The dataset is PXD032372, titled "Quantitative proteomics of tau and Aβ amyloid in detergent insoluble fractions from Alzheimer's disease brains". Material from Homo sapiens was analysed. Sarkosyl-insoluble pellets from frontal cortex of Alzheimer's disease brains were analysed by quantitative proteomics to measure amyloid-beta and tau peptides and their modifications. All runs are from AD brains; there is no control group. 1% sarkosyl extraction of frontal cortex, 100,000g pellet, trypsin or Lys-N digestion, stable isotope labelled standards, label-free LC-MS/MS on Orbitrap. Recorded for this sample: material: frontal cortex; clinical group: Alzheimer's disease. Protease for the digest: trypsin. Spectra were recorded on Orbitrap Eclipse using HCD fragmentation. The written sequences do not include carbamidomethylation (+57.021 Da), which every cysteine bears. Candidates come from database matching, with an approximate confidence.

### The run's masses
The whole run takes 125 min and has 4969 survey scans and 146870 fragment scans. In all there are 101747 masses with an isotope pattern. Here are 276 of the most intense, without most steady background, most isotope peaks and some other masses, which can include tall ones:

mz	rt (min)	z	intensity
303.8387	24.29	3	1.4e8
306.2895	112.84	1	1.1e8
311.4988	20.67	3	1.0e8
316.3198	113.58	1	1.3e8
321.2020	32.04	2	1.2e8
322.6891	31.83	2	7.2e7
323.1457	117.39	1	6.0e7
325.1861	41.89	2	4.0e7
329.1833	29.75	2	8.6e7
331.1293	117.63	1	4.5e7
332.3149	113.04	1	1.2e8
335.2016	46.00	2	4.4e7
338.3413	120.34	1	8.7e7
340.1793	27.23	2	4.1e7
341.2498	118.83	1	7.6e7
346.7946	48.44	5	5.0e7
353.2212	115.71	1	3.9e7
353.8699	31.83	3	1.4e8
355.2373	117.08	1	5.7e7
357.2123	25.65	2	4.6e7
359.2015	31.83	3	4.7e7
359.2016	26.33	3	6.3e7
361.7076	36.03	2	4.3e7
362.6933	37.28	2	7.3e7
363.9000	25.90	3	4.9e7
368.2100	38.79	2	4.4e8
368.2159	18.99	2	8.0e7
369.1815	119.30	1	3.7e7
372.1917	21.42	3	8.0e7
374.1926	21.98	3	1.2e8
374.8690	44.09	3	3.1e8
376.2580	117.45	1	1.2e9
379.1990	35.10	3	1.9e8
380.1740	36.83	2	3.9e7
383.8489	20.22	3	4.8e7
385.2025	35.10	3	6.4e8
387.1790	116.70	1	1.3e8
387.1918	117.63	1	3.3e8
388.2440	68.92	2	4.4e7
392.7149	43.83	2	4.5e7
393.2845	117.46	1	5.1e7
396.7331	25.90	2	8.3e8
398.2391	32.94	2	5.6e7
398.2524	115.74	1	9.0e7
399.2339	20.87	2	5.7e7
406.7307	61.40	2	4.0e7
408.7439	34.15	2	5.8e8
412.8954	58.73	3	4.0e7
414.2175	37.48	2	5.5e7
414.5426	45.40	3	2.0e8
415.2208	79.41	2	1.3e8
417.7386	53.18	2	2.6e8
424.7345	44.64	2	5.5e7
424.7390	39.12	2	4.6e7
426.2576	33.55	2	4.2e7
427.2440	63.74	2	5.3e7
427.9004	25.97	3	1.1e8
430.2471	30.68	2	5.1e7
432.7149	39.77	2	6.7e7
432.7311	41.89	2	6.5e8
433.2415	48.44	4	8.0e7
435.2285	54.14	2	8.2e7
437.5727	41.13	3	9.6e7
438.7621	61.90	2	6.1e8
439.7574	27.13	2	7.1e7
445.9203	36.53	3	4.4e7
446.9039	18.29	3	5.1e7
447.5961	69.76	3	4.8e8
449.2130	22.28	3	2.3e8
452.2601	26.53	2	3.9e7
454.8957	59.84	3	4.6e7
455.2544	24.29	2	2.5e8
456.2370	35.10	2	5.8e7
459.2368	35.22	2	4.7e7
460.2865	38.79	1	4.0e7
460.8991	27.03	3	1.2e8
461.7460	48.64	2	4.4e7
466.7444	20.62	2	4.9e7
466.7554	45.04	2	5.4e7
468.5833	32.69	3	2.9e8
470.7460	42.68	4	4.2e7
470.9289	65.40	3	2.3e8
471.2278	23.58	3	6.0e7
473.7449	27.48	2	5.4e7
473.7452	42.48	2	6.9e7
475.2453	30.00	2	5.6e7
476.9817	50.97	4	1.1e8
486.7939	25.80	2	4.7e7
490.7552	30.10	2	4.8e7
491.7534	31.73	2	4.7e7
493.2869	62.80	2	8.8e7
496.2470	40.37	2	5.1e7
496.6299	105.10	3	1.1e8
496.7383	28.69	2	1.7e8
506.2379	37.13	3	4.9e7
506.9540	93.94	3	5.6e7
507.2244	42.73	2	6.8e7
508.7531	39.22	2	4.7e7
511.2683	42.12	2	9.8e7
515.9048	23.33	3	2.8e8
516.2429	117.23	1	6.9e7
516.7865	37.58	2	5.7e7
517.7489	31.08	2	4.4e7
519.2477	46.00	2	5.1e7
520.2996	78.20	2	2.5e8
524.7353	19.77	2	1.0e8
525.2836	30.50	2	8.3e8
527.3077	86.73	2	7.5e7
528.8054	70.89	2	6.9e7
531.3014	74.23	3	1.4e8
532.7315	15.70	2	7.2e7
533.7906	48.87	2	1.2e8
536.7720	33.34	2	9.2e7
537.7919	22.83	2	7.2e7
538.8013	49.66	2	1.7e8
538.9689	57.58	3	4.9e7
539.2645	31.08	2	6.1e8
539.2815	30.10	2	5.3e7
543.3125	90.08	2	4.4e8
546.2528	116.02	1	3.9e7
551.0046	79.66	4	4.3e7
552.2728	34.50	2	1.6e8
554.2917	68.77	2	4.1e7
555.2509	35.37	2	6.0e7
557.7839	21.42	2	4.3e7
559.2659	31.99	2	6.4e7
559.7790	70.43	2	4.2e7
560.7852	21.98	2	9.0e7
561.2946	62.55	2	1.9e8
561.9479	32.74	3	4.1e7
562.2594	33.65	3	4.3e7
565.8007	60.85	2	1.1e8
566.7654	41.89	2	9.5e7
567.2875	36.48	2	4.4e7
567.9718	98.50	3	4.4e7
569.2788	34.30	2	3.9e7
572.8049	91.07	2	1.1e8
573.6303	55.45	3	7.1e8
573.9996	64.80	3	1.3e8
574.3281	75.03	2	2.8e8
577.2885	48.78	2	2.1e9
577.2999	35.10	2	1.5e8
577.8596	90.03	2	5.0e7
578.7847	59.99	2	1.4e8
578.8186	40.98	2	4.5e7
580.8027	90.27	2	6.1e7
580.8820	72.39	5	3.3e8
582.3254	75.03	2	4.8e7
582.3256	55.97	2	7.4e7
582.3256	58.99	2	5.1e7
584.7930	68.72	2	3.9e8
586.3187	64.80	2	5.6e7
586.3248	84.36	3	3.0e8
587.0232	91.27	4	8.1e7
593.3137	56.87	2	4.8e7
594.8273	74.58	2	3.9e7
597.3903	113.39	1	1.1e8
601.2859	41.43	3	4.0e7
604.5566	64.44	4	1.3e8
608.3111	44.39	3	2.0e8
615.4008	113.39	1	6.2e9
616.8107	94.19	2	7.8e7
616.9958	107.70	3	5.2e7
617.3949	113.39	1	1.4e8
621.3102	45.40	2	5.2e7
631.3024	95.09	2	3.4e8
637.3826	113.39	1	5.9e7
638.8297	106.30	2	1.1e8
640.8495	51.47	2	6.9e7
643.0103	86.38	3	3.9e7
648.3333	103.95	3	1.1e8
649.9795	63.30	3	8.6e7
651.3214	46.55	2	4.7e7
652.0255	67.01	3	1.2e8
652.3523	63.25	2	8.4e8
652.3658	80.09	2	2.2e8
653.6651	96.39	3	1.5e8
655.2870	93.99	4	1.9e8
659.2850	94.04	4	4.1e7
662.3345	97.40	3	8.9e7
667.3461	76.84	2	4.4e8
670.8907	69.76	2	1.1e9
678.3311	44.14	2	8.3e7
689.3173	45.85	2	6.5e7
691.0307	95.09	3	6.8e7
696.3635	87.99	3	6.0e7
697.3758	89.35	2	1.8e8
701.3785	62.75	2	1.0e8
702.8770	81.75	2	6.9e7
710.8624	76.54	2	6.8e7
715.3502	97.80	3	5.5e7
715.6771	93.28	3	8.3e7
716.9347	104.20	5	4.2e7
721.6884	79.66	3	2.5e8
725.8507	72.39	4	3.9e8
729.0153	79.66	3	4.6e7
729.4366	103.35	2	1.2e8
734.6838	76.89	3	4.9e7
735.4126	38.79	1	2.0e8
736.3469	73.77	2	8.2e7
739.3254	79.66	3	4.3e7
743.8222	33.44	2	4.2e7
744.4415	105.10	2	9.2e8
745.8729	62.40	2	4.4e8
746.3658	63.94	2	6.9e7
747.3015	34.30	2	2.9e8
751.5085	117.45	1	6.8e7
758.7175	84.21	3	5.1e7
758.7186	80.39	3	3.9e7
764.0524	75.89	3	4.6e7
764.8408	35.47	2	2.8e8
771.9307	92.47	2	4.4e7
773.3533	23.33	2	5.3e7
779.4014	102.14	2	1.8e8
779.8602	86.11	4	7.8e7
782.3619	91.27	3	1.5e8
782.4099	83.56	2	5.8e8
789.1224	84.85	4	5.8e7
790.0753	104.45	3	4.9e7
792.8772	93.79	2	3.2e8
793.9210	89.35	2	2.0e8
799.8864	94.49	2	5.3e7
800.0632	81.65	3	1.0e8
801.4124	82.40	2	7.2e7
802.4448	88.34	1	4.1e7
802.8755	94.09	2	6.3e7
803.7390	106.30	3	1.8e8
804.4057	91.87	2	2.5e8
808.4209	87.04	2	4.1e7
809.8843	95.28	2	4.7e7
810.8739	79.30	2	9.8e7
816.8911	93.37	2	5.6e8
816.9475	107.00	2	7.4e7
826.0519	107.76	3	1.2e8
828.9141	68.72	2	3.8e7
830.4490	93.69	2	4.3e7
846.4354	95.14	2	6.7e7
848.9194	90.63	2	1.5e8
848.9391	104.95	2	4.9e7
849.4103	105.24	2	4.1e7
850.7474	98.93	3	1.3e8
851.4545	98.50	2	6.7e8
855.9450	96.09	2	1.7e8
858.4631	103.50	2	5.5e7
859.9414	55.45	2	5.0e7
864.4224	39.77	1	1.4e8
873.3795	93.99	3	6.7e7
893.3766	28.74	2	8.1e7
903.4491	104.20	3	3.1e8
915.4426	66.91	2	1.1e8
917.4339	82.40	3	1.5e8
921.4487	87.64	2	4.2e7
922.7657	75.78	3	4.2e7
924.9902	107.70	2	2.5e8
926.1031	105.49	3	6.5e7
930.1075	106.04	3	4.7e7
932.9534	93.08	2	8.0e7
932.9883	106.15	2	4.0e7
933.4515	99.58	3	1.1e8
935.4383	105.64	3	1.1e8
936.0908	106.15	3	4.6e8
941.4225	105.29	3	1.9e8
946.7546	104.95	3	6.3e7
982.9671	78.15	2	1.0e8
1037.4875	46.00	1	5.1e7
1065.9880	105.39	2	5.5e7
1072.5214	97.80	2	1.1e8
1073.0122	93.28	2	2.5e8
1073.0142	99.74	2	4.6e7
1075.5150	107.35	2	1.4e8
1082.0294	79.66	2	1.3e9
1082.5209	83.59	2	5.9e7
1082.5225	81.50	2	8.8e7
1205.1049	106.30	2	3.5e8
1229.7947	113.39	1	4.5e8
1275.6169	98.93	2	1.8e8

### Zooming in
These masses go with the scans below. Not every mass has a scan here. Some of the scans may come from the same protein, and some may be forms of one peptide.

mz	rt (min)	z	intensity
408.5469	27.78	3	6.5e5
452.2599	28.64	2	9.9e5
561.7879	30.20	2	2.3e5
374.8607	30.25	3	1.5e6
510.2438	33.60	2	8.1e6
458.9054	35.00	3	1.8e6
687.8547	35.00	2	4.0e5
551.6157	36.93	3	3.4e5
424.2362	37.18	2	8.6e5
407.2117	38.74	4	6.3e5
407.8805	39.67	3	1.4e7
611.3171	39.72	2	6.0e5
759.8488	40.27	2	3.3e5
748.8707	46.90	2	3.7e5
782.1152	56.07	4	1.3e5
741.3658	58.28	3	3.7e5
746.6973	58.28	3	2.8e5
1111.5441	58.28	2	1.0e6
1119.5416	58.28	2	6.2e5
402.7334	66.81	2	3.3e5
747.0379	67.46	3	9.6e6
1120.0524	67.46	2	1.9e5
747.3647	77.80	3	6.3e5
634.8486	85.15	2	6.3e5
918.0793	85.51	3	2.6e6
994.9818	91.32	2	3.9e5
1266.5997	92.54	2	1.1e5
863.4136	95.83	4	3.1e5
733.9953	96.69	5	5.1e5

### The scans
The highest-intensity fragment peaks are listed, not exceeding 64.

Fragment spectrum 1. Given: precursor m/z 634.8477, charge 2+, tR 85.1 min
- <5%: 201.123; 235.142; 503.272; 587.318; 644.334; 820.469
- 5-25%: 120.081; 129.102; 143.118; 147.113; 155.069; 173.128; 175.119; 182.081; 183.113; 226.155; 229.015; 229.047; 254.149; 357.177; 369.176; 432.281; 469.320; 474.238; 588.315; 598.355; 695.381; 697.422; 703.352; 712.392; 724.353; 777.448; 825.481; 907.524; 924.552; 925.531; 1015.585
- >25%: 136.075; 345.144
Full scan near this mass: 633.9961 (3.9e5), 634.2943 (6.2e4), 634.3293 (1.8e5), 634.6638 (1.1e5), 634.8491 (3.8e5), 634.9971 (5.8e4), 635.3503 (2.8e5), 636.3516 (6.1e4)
Best hit: NLKLENLVYY (prob. 99%)
Fragment matches:
- 136.075: immonium Y
- 182.081: y1
- 345.144: y2
- 357.177: int(LEN)
- 598.355: b5
- 712.392: b6
- 825.481: b7
- 907.524: b8-17
- 924.552: b8

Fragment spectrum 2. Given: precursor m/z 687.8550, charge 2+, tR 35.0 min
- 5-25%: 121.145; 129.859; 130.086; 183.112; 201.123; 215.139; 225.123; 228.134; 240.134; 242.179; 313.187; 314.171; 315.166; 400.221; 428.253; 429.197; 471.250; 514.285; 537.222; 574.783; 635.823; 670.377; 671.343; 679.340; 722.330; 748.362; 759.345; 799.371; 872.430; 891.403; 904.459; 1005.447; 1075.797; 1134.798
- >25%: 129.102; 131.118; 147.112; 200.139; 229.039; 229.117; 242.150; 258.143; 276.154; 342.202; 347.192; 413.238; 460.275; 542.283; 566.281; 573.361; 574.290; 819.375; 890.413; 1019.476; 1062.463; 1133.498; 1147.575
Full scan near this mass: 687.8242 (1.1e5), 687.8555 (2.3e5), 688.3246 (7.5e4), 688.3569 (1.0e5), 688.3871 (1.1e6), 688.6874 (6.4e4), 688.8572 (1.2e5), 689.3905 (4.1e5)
Best hit: NIKDGVCAQIEK (prob. 99%)
Fragment matches:
- 129.102: y1-18
- 130.086: y1-17
- 147.112: y1
- 200.139: a2
- 228.134: b2
- 258.143: y2-18
- 276.154: y2
- 313.187: int(AQI)
- 314.171: b6^2
- 471.250: b4
- 574.290: y10^2
- 679.340: prec-17^2
- 748.362: y6
- 904.459: y8
- 1019.476: y9
- 1147.575: y10

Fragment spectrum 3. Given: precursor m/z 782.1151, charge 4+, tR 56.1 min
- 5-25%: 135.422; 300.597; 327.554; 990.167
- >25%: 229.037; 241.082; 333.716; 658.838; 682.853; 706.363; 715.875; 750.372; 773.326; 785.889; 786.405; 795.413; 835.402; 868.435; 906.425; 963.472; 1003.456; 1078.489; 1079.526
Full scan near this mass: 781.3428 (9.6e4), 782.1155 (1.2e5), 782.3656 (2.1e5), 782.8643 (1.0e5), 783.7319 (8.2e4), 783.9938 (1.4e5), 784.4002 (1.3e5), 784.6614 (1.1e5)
Best hit: IHTLLHSMPSAQGGSAAEEEDGAEEESTLK with an M+1 precursor (prob. 60%)
Fragment matches:
- 658.838: b12^2
- 706.363: y6
- 715.875: b14^2
- 750.372: b15-18^2
- 785.889: b16-18^2
- 835.402: y7
- 906.425: y8
- 963.472: y9
- 1078.489: y10

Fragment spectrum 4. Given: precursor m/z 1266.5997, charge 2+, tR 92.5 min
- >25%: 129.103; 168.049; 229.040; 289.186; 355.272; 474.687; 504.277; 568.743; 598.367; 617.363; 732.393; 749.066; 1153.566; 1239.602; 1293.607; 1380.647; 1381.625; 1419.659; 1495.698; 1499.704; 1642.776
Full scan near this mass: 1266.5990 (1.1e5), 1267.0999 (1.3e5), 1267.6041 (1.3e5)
Best hit: KILAGDYEFDSPYWDDISQAAK (prob. 90%)
Fragment matches:
- 129.103: y1-18
- 289.186: y3
- 355.272: b3
- 504.277: y5
- 598.367: b6
- 617.363: y6
- 732.393: y7
- 1239.602: b11
- 1293.607: y11
- 1380.647: y12
- 1495.698: y13
- 1499.704: b13

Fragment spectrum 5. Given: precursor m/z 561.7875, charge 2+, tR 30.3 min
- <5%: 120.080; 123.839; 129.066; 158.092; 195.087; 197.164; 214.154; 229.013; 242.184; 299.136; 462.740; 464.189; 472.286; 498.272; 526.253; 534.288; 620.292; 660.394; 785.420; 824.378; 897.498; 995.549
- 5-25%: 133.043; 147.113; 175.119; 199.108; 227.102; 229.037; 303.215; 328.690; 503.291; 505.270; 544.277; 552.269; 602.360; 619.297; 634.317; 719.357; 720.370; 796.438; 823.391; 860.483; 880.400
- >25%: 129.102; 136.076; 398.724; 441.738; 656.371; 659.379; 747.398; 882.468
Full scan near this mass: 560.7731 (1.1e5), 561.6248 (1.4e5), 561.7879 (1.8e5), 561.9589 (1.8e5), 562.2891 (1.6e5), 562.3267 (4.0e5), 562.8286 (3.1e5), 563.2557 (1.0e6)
Best hit: YYHGVSGALR (prob. 99%)
Fragment matches:
- 136.076: immonium Y
- 158.092: y1-17
- 175.119: y1
- 299.136: a2
- 398.724: y8^2
- 464.189: b3
- 503.291: y5
- 602.360: y6
- 659.379: y7
- 796.438: y8
Likely also present: KIPEPSPVTR [z=2] - b2 242.184, y4 472.286, y6 656.371, y8 882.468, y9 995.549

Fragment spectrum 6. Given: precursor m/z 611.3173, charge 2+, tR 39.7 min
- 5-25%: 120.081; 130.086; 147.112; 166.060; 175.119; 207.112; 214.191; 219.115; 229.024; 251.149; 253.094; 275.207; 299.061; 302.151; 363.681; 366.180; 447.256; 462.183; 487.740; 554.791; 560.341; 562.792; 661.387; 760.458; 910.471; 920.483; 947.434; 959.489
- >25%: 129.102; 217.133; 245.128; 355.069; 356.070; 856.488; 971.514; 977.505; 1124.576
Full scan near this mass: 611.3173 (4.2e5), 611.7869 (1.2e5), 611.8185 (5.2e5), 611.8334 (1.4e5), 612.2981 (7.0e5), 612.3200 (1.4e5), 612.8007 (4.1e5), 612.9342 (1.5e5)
Best hit: PFGCVTLGDKK (prob. 99%)
Fragment matches:
- 120.081: immonium F
- 129.102: y1-18
- 130.086: y1-17
- 147.112: y1
- 217.133: a2
- 245.128: b2
- 275.207: y2
- 302.151: b3
- 447.256: y4
- 462.183: b4
- 560.341: y5
- 562.792: y10^2
- 661.387: y6
- 760.458: y7
- 920.483: y8
- 947.434: b9
- 959.489: y9-18
- 977.505: y9
- 1124.576: y10

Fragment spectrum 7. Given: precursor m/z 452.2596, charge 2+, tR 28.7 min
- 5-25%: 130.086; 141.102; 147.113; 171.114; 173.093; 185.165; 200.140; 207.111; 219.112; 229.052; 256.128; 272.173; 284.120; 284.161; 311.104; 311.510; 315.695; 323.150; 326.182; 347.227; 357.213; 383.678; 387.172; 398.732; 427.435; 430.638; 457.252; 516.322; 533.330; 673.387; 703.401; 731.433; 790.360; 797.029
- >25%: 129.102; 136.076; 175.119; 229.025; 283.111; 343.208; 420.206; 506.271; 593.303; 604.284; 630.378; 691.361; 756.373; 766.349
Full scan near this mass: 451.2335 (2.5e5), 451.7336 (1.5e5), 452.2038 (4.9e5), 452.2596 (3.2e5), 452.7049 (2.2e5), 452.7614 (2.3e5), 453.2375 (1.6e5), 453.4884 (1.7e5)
Best hit: ATTPSVTVK (prob. 99%)
Fragment matches:
- 129.102: y1-18
- 130.086: y1-17
- 147.113: y1
- 173.093: b2
- 256.128: b3-18
- 284.161: int(PSV)
- 315.695: y6^2
- 347.227: y3
- 357.213: y7-18^2
- 533.330: y5
- 630.378: y6
- 731.433: y7
Likely also present: M(ox)YSYPAR [z=2] - y1 175.119, b2 311.104, y3 343.208, y4 506.271, y5 593.303, y6 756.373

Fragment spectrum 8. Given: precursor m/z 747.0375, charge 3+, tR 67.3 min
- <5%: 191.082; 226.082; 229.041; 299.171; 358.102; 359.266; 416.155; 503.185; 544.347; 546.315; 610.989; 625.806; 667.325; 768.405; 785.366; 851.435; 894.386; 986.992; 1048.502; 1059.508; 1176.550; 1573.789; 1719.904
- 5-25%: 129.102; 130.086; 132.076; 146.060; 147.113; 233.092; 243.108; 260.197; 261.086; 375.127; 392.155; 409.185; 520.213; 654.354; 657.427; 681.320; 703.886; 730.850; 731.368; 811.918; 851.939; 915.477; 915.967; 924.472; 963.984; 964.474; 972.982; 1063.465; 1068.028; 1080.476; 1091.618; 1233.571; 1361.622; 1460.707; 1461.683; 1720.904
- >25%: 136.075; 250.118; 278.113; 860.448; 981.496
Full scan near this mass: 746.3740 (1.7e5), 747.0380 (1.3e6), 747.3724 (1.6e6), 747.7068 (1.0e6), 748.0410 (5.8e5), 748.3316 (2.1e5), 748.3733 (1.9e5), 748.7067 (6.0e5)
Best hit: NYNQPSEVTDRYDLGQVIK (prob. 99%)
Fragment matches:
- 129.102: y1-18
- 130.086: y1-17
- 136.075: immonium Y
- 147.113: y1
- 243.108: int(NQ)
- 250.118: a2
- 260.197: y2
- 261.086: b2-17
- 278.113: b2
- 299.171: int(LGQ)
- 359.266: y3
- 375.127: b3-17
- 392.155: b3
- 503.185: b4-17
- 520.213: b4
- 544.347: y5
- 546.315: y9^2
- 654.354: y11^2
- 657.427: y6
- 703.886: y12^2
- 768.405: y13^2
- 811.918: y14^2
- 851.435: y15-18^2
- 851.939: y15-17^2
- 860.448: y15^2
- 915.477: y16-18^2
- 915.967: y16-17^2
- 924.472: y16^2
- 972.982: y17-17^2
- 981.496: y17^2
- 1091.618: y9
- 1719.904: y15
- 1720.904: y15 iso1

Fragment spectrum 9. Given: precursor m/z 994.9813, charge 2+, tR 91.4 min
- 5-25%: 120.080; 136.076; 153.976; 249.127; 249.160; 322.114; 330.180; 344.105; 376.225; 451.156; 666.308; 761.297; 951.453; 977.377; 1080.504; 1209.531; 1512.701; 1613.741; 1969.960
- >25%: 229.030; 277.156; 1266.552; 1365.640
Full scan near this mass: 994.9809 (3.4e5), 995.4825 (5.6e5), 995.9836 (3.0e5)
Best hit: LYVTFVGEEGLDYSGPSR (prob. 99%)
Fragment matches:
- 120.080: immonium F
- 136.076: immonium Y
- 249.160: a2
- 277.156: b2
- 376.225: b3
- 666.308: y6
- 951.453: y9
- 1080.504: y10
- 1209.531: y11
- 1266.552: y12
- 1365.640: y13
- 1512.701: y14
- 1613.741: y15

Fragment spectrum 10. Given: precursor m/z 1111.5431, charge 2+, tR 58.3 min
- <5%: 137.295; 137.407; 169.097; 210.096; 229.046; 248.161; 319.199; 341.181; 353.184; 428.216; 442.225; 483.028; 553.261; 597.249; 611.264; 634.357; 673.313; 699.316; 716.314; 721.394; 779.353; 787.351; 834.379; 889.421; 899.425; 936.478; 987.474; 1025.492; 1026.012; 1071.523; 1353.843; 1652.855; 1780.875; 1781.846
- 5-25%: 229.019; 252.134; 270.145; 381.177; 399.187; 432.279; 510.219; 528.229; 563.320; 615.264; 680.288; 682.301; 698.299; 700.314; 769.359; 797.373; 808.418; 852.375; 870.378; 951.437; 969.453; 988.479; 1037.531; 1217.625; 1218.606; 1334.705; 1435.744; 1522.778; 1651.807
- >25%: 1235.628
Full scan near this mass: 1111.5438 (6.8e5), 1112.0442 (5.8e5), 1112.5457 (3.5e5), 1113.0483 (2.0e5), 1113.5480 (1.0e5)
Best hit: ATPATEESTVPTTQSSAMLATK (prob. 99%)
Fragment matches:
- 169.097: int(PA)
- 248.161: y2
- 252.134: b3-18
- 270.145: b3
- 319.199: y3
- 341.181: b4
- 399.187: int(PATE)
- 428.216: int(PTTQ)
- 432.279: y4
- 442.225: b5
- 528.229: int(PATEE)
- 553.261: b6-18
- 563.320: y5
- 615.264: int(PATEES)
- 634.357: y6
- 682.301: b7-18
- 700.314: b7
- 721.394: y7
- 787.351: b8
- 808.418: y8
- 870.378: b9-18
- 936.478: y9
- 969.453: b10-18
- 987.474: b10
- 1025.492: y20^2
- 1037.531: y10
- 1217.625: y12-18
- 1218.606: y12-17
- 1235.628: y12
- 1334.705: y13
- 1435.744: y14
- 1522.778: y15
- 1651.807: y16
- 1780.875: y17

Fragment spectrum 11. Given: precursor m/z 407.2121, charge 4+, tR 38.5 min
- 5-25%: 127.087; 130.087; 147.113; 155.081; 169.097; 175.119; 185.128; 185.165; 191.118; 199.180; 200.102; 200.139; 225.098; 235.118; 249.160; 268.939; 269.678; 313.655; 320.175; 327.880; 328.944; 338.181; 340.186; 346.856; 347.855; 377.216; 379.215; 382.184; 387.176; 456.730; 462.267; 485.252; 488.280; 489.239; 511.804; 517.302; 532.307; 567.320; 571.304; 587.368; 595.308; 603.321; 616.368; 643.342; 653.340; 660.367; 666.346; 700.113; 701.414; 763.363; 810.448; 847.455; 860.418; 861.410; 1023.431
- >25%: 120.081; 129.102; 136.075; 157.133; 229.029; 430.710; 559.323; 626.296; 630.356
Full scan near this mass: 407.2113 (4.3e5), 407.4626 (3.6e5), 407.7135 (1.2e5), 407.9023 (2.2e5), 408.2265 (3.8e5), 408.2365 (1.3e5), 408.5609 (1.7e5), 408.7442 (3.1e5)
Best hit: HSIFPALPHHGQER (prob. 99%)
Fragment matches:
- 120.081: immonium F
- 175.119: y1
- 225.098: b2
- 313.655: y5^2
- 320.175: b3-18
- 338.181: b3
- 382.184: y6^2
- 430.710: y7^2
- 485.252: b4
- 489.239: y4
- 571.304: y10^2
- 626.296: y5
- 653.340: b6
- 763.363: y6
- 860.418: y7

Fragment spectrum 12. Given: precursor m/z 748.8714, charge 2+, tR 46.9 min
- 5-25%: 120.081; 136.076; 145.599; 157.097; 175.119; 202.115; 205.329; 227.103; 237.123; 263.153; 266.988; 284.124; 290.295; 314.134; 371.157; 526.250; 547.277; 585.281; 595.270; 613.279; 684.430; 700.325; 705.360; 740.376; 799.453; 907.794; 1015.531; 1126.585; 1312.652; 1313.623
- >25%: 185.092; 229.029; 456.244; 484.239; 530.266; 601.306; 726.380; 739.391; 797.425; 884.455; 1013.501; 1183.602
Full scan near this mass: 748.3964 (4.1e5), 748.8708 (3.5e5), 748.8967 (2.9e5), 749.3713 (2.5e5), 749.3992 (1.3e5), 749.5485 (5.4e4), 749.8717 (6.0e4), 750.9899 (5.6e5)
Best hit: SPEGLESPVAGPSNR (prob. 99%)
Fragment matches:
- 157.097: a2
- 175.119: y1
- 185.092: b2
- 227.103: int(PE)
- 284.124: int(PEG)
- 314.134: b3
- 371.157: b4
- 456.244: a5
- 484.239: b5
- 526.250: int(PEGLE)
- 530.266: y5
- 595.270: b6-18
- 601.306: y6
- 613.279: b6
- 700.325: b7
- 705.360: y14^2
- 797.425: y8
- 884.455: y9
- 1013.501: y10
- 1126.585: y11
- 1183.602: y12
- 1312.652: y13

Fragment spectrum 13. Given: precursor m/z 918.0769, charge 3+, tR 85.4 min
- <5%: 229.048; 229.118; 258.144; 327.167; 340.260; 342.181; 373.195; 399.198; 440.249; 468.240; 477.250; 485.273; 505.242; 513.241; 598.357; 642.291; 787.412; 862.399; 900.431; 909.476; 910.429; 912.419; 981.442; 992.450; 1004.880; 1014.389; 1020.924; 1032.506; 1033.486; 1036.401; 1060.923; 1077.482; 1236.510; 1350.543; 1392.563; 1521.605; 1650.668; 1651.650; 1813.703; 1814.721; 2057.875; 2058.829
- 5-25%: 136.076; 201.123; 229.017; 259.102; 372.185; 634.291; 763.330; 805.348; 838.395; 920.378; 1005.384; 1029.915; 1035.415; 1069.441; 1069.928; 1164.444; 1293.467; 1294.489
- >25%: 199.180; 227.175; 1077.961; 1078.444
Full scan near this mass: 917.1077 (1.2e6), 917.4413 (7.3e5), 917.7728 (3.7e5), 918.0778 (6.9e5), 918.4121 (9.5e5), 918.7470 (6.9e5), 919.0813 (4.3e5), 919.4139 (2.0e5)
Best hit: ILLSGNPPFYEEVEEDDYENHDK (prob. 99%)
Fragment matches:
- 136.076: immonium Y
- 199.180: a2
- 227.175: b2
- 258.144: int(LSG)
- 259.102: int(SGN)
- 340.260: b3
- 342.181: int(PPF)
- 372.185: int(LSGN)
- 399.198: y3
- 505.242: int(PPFY)
- 513.241: y4
- 598.357: b6
- 634.291: int(PPFYE)
- 642.291: y5
- 763.330: int(PPFYEE)
- 805.348: y6
- 912.419: prec-17^3
- 920.378: y7
- 1035.415: y8
- 1069.441: y17-17^2
- 1077.961: y17^2
- 1164.444: y9
- 1293.467: y10
- 1392.563: y11
- 1521.605: y12
- 1650.668: y13
- 1813.703: y14
- 1814.721: y14 iso1

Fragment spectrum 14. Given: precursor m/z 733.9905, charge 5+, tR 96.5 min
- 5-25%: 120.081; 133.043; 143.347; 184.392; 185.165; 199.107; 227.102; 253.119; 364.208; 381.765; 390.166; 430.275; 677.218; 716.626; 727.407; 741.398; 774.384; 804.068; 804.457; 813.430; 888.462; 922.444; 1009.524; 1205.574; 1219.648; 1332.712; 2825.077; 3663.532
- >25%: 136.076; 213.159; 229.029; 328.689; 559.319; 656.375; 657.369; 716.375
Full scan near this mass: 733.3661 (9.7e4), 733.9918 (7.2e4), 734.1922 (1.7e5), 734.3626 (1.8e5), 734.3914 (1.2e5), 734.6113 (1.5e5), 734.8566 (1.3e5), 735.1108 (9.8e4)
Best hit: IVISDFHLAKLEN(deam)GLIKEPCGTPEYLAPEVVGR (prob. 90%)
Fragment matches:
- 120.081: immonium F
- 133.043: immonium C(cam)
- 136.076: immonium Y
- 185.165: a2
- 199.107: int(TP)
- 213.159: b2
- 227.102: int(EP)
- 328.689: y6^2
- 364.208: y7^2
- 390.166: int(PEY)
- 430.275: y4
- 559.319: y5
- 656.375: y6
- 727.407: y7
- 741.398: b13^2
- 774.384: y14^2
- 888.462: b24^3

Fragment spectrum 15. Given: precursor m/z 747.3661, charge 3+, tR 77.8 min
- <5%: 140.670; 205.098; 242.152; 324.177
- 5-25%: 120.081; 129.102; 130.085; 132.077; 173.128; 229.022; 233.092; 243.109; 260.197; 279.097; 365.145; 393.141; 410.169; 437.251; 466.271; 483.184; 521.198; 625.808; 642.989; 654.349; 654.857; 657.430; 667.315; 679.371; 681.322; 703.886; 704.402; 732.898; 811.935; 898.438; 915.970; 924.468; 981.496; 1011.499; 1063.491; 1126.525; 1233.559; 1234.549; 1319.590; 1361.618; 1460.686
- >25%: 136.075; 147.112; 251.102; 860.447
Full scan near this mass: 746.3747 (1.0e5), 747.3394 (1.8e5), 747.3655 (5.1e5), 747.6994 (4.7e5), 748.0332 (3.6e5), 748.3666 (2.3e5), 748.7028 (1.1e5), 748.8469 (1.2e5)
Against scan 8, the neutral mass is about 0.99 Da heavier. Recurring here: scan 8's y2, y6, y11^2, y12^2, y14^2, y15^2, y16^2 and y17^2. Shifted by that mass: that scan's b2 to 279.097, b3 to 393.141, b4 to 521.198.
Best hit: N(deam)YNQPSEVTDRYDLGQVIK (prob. 98%)
Fragment matches:
- 129.102: y1-18
- 130.085: y1-17
- 136.075: immonium Y
- 147.112: y1
- 243.109: int(NQ)
- 251.102: a2
- 260.197: y2
- 279.097: b2
- 365.145: a3
- 393.141: b3
- 521.198: b4
- 654.349: y11^2
- 654.857: y11^2 iso1
- 657.430: y6
- 703.886: y12^2
- 811.935: y14^2
- 860.447: y15^2
- 915.970: y16-17^2
- 924.468: y16^2
- 981.496: y17^2

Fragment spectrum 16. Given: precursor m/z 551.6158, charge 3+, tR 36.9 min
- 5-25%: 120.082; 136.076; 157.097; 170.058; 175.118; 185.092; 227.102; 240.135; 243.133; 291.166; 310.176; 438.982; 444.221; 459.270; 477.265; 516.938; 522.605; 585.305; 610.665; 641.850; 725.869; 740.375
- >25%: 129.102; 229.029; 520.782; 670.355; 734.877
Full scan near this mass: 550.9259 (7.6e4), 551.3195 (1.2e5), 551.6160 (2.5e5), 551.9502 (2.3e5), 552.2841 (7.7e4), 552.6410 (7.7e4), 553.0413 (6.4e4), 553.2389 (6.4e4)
Best hit: SPEGLESPVAGPSNRR (prob. 90%)
Fragment matches:
- 157.097: a2
- 175.118: y1
- 185.092: b2
- 227.102: int(PE)
- 243.133: int(LE)
- 477.265: y9^2
- 520.782: y10^2
- 522.605: y15^3
- 585.305: y11^2
- 641.850: y12^2
- 670.355: y13^2
- 725.869: y14-18^2
- 734.877: y14^2
- 740.375: y7-17

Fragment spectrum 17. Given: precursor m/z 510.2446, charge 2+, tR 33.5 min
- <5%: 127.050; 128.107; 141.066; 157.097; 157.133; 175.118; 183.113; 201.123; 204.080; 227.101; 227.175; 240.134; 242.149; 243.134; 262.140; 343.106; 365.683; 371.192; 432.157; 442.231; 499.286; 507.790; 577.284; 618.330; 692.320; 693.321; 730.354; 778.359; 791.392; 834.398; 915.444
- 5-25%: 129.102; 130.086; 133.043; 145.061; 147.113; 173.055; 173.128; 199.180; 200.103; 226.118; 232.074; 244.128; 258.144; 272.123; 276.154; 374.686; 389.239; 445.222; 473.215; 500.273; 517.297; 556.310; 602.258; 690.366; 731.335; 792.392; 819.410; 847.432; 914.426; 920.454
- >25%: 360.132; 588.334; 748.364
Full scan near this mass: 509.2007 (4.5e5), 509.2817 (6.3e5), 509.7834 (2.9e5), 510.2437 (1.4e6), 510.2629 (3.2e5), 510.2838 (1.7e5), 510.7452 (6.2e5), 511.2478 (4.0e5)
Relative to scan 2, this peptide measures about 355.22 Da lighter. Shared peaks include scan 2's y1, y2 and y6.
Best hit: DGVCAQIEK (prob. 99%)
Fragment matches:
- 129.102: y1-18
- 130.086: y1-17
- 133.043: immonium C(cam)
- 145.061: a2
- 147.113: y1
- 157.097: int(GV)
- 173.055: b2
- 200.103: int(AQ)
- 204.080: int(CA-28)
- 232.074: int(CA)
- 242.149: int(QI)
- 243.134: int(IE)
- 244.128: a3
- 258.144: y2-18
- 272.123: b3
- 276.154: y2
- 360.132: int(CAQ)
- 365.683: y6-18^2
- 371.192: int(QIE)
- 374.686: y6^2
- 389.239: y3
- 432.157: b4
- 442.231: int(AQIE)
- 473.215: int(CAQI)
- 499.286: y4-18
- 500.273: y4-17
- 517.297: y4
- 588.334: y5
- 730.354: y6-18
- 731.335: y6-17
- 748.364: y6
- 847.432: y7

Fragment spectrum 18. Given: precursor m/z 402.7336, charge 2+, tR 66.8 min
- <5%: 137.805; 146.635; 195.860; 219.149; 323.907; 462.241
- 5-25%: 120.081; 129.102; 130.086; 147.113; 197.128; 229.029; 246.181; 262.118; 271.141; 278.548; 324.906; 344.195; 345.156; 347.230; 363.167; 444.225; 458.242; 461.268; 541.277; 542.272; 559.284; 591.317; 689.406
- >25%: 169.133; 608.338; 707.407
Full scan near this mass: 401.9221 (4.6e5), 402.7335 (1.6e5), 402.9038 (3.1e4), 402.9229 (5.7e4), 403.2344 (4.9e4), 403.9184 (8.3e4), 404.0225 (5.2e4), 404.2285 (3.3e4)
Best hit: PVFNTVK (prob. 99%)
Fragment matches:
- 120.081: immonium F
- 129.102: y1-18
- 130.086: y1-17
- 147.113: y1
- 169.133: a2
- 197.128: b2
- 246.181: y2
- 262.118: int(FN)
- 344.195: b3
- 345.156: int(FNT-18)
- 347.230: y3
- 363.167: int(FNT)
- 458.242: b4
- 461.268: y4
- 541.277: b5-18
- 559.284: b5
- 591.317: y5-17
- 608.338: y5
- 707.407: y6

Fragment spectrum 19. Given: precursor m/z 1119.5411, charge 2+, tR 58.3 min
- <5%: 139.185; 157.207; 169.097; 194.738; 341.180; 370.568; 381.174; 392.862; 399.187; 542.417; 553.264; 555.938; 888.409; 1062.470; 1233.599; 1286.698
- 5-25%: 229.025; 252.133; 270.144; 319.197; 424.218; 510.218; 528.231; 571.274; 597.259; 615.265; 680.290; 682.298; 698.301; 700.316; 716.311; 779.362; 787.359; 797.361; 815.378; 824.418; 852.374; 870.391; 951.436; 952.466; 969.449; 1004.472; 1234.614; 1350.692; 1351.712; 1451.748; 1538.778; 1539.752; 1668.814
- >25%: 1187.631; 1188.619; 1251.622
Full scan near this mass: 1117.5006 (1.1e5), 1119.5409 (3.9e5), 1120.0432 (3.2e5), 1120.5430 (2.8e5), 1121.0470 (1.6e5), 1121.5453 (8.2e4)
Against scan 10, this peptide measures about 16.00 Da heavier. Recurring here: that scan's b3, b4, b7, b8 and y3. Moved by the same mass: that scan's y8 to 824.418, y9 to 952.466, y12 to 1251.622, y13 to 1350.692, y14 to 1451.748.
Best hit: ATPATEESTVPTTQSSAM(ox)LATK (prob. 90%)
Fragment matches:
- 169.097: int(PA)
- 252.133: b3-18
- 270.144: b3
- 319.197: y3
- 341.180: b4
- 399.187: int(PATE)
- 424.218: b5-18
- 528.231: int(PATEE)
- 553.264: b6-18
- 571.274: b6
- 615.265: int(PATEES)
- 682.298: b7-18
- 700.316: b7
- 787.359: b8
- 824.418: y8
- 870.391: b9-18
- 888.409: b9
- 952.466: y9
- 969.449: b10-18
- 1187.631: y12-64
- 1233.599: y12-18
- 1234.614: y12-17
- 1251.622: y12
- 1286.698: y13-64
- 1350.692: y13
- 1451.748: y14
- 1538.778: y15

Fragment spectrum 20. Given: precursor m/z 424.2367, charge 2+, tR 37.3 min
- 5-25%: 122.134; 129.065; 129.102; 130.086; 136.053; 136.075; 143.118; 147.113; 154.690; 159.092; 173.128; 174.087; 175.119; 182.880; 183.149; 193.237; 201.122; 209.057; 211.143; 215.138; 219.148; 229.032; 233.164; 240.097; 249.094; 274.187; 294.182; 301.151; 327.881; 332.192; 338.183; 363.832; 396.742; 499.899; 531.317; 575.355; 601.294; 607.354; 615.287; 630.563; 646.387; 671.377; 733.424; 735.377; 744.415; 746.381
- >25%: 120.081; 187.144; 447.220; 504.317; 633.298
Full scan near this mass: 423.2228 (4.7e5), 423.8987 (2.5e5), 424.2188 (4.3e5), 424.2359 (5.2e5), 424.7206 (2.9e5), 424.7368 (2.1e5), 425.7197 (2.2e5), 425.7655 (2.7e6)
Best hit: NSAAPIFK (prob. 99%)
Fragment matches:
- 120.081: immonium F
- 129.102: y1-18
- 130.086: y1-17
- 147.113: y1
- 174.087: a2
- 294.182: y2
- 504.317: y4
- 575.355: y5
- 646.387: y6
- 733.424: y7

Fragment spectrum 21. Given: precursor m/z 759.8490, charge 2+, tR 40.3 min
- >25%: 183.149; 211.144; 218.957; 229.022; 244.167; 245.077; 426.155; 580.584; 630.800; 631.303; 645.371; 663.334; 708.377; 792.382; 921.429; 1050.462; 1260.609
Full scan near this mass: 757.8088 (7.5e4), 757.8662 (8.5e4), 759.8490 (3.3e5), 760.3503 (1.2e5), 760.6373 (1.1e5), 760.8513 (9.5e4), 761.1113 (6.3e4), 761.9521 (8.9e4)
Best hit: EEPLEEEATTQSR (prob. 90%)
Fragment matches:
- 630.800: y11^2
- 631.303: y11^2 iso1
- 663.334: y6
- 792.382: y7
- 921.429: y8
- 1050.462: y9
- 1260.609: y11

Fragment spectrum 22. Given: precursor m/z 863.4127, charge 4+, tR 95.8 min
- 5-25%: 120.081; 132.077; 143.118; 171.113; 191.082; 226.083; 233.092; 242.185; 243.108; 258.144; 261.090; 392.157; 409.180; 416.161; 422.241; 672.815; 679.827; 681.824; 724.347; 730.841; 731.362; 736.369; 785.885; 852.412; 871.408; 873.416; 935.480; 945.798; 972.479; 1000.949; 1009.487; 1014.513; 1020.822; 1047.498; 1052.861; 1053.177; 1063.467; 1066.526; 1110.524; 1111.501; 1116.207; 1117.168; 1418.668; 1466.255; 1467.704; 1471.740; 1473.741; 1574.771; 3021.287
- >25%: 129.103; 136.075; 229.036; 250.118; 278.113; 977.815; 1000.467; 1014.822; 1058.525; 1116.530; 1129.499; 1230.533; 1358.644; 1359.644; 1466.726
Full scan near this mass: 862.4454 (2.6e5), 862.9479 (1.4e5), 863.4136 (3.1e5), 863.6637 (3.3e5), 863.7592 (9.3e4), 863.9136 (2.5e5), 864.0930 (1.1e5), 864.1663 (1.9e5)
Relative to scan 8, the neutral mass is about 1211.53 Da heavier. Shared peaks include that scan's b2 and b3. Moved by the same mass: that scan's y1 to 1358.644 (y10 here), y2 to 1471.740 (y11 here).
Best hit: NYNQPSEVTDRYDLGQVIKTEEFCEIFR (prob. 90%)
Fragment matches:
- 120.081: immonium F
- 136.075: immonium Y
- 143.118: int(LG-28)
- 171.113: int(LG)
- 242.185: int(IK)
- 243.108: int(NQ)
- 250.118: a2
- 261.090: b2-17
- 278.113: b2
- 392.157: b3
- 679.827: y10^2
- 724.347: y5
- 736.369: y11^2
- 871.408: y6
- 977.815: y24^3
- 1000.467: y7
- 1058.525: y26^3
- 1111.501: y8-18
- 1129.499: y8
- 1230.533: y9
- 1358.644: y10
- 1359.644: y10 iso1
- 1471.740: y11

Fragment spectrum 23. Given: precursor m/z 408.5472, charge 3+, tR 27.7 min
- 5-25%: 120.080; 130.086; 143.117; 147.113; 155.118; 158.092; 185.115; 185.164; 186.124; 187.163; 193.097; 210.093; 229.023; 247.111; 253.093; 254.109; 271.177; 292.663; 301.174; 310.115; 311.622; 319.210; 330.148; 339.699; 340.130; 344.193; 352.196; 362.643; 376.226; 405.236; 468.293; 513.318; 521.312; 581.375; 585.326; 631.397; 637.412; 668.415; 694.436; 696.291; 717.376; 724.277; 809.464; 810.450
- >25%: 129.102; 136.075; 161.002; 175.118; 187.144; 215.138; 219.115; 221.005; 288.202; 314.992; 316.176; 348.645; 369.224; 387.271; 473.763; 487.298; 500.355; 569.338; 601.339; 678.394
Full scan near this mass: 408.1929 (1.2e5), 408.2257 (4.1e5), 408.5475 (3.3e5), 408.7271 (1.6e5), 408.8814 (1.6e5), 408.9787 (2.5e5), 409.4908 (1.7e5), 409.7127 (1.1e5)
Best hit: GGYHDGHLVIR (prob. 99%)
Fragment matches:
- 136.075: immonium Y
- 158.092: y1-17
- 175.118: y1
- 271.177: y2-17
- 288.202: y2
- 310.115: int(HDG)
- 316.176: y8^3
- 319.210: y5^2
- 362.643: b7^2
- 387.271: y3
- 405.236: y7^2
- 473.763: y8^2
- 500.355: y4
- 637.412: y5
- 694.436: y6
- 724.277: b7
- 809.464: y7

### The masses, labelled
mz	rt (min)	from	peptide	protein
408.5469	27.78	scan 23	GGYHDGHLVIR	HECW1
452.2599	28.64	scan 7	ATTPSVTVK	HECW1
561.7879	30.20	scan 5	YYHGVSGALR	HECW1
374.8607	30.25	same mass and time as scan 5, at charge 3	YYHGVSGALR	HECW1
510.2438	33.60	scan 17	DGVCAQIEK	CAMKV
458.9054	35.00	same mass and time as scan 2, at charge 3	NIKDGVCAQIEK	CAMKV
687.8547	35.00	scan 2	NIKDGVCAQIEK	CAMKV
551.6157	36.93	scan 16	SPEGLESPVAGPSNRR	HECW1
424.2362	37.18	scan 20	NSAAPIFK	HECW1
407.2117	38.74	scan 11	HSIFPALPHHGQER	HECW1
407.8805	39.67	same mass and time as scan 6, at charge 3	PFGCVTLGDKK	CAMKV
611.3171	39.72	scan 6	PFGCVTLGDKK	CAMKV
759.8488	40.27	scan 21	EEPLEEEATTQSR	HECW1
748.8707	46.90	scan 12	SPEGLESPVAGPSNR	HECW1
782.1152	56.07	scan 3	IHTLLHSMPSAQGGSAAEEEDGAEEESTLK with an M+1 precursor (uncertain)	HECW1, if the peptide is right
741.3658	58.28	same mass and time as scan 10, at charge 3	ATPATEESTVPTTQSSAMLATK	CAMKV
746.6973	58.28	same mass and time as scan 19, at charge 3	ATPATEESTVPTTQSSAM(ox)LATK	CAMKV
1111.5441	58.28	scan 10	ATPATEESTVPTTQSSAMLATK	CAMKV
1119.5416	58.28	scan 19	ATPATEESTVPTTQSSAM(ox)LATK	CAMKV
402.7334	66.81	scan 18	PVFNTVK	SUCLG1
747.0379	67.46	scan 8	NYNQPSEVTDRYDLGQVIK	CAMKV
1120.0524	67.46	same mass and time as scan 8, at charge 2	NYNQPSEVTDRYDLGQVIK	CAMKV
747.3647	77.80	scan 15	N(deam)YNQPSEVTDRYDLGQVIK	CAMKV
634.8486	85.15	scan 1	NLKLENLVYY	CAMKV
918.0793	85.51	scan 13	ILLSGNPPFYEEVEEDDYENHDK	CAMKV
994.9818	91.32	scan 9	LYVTFVGEEGLDYSGPSR	HECW1 (or a close relative)
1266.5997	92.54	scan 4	KILAGDYEFDSPYWDDISQAAK	CAMKV
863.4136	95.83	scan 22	NYNQPSEVTDRYDLGQVIKTEEFCEIFR	CAMKV
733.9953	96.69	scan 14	IVISDFHLAKLEN(deam)GLIKEPCGTPEYLAPEVVGR	CAMKV

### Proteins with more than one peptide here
- Scans 1, 2, 4, 6, 8, 10, 13, 14, 15, 17, 19 and 22: 10 peptides of CaM kinase-like vesicle-associated protein (CAMKV, Q8NCB2). These scans cover residues 2-40, 145-154, 162-194, 212-234, 239-260, 295-306 and 434-455 of its 501 residues.
- Scans 5, 7, 9, 11, 12, 16, 20, 21 and 23: 9 peptides of E3 ubiquitin-protein ligase HECW1 (HECW1, Q76N89). These scans cover residues 162-188, 238-251, 484-496, 783-798, 1280-1297 and 1503-1513 of its 1606 residues. 1 of the peptides could also come from a close relative. Scan 3 may belong here too.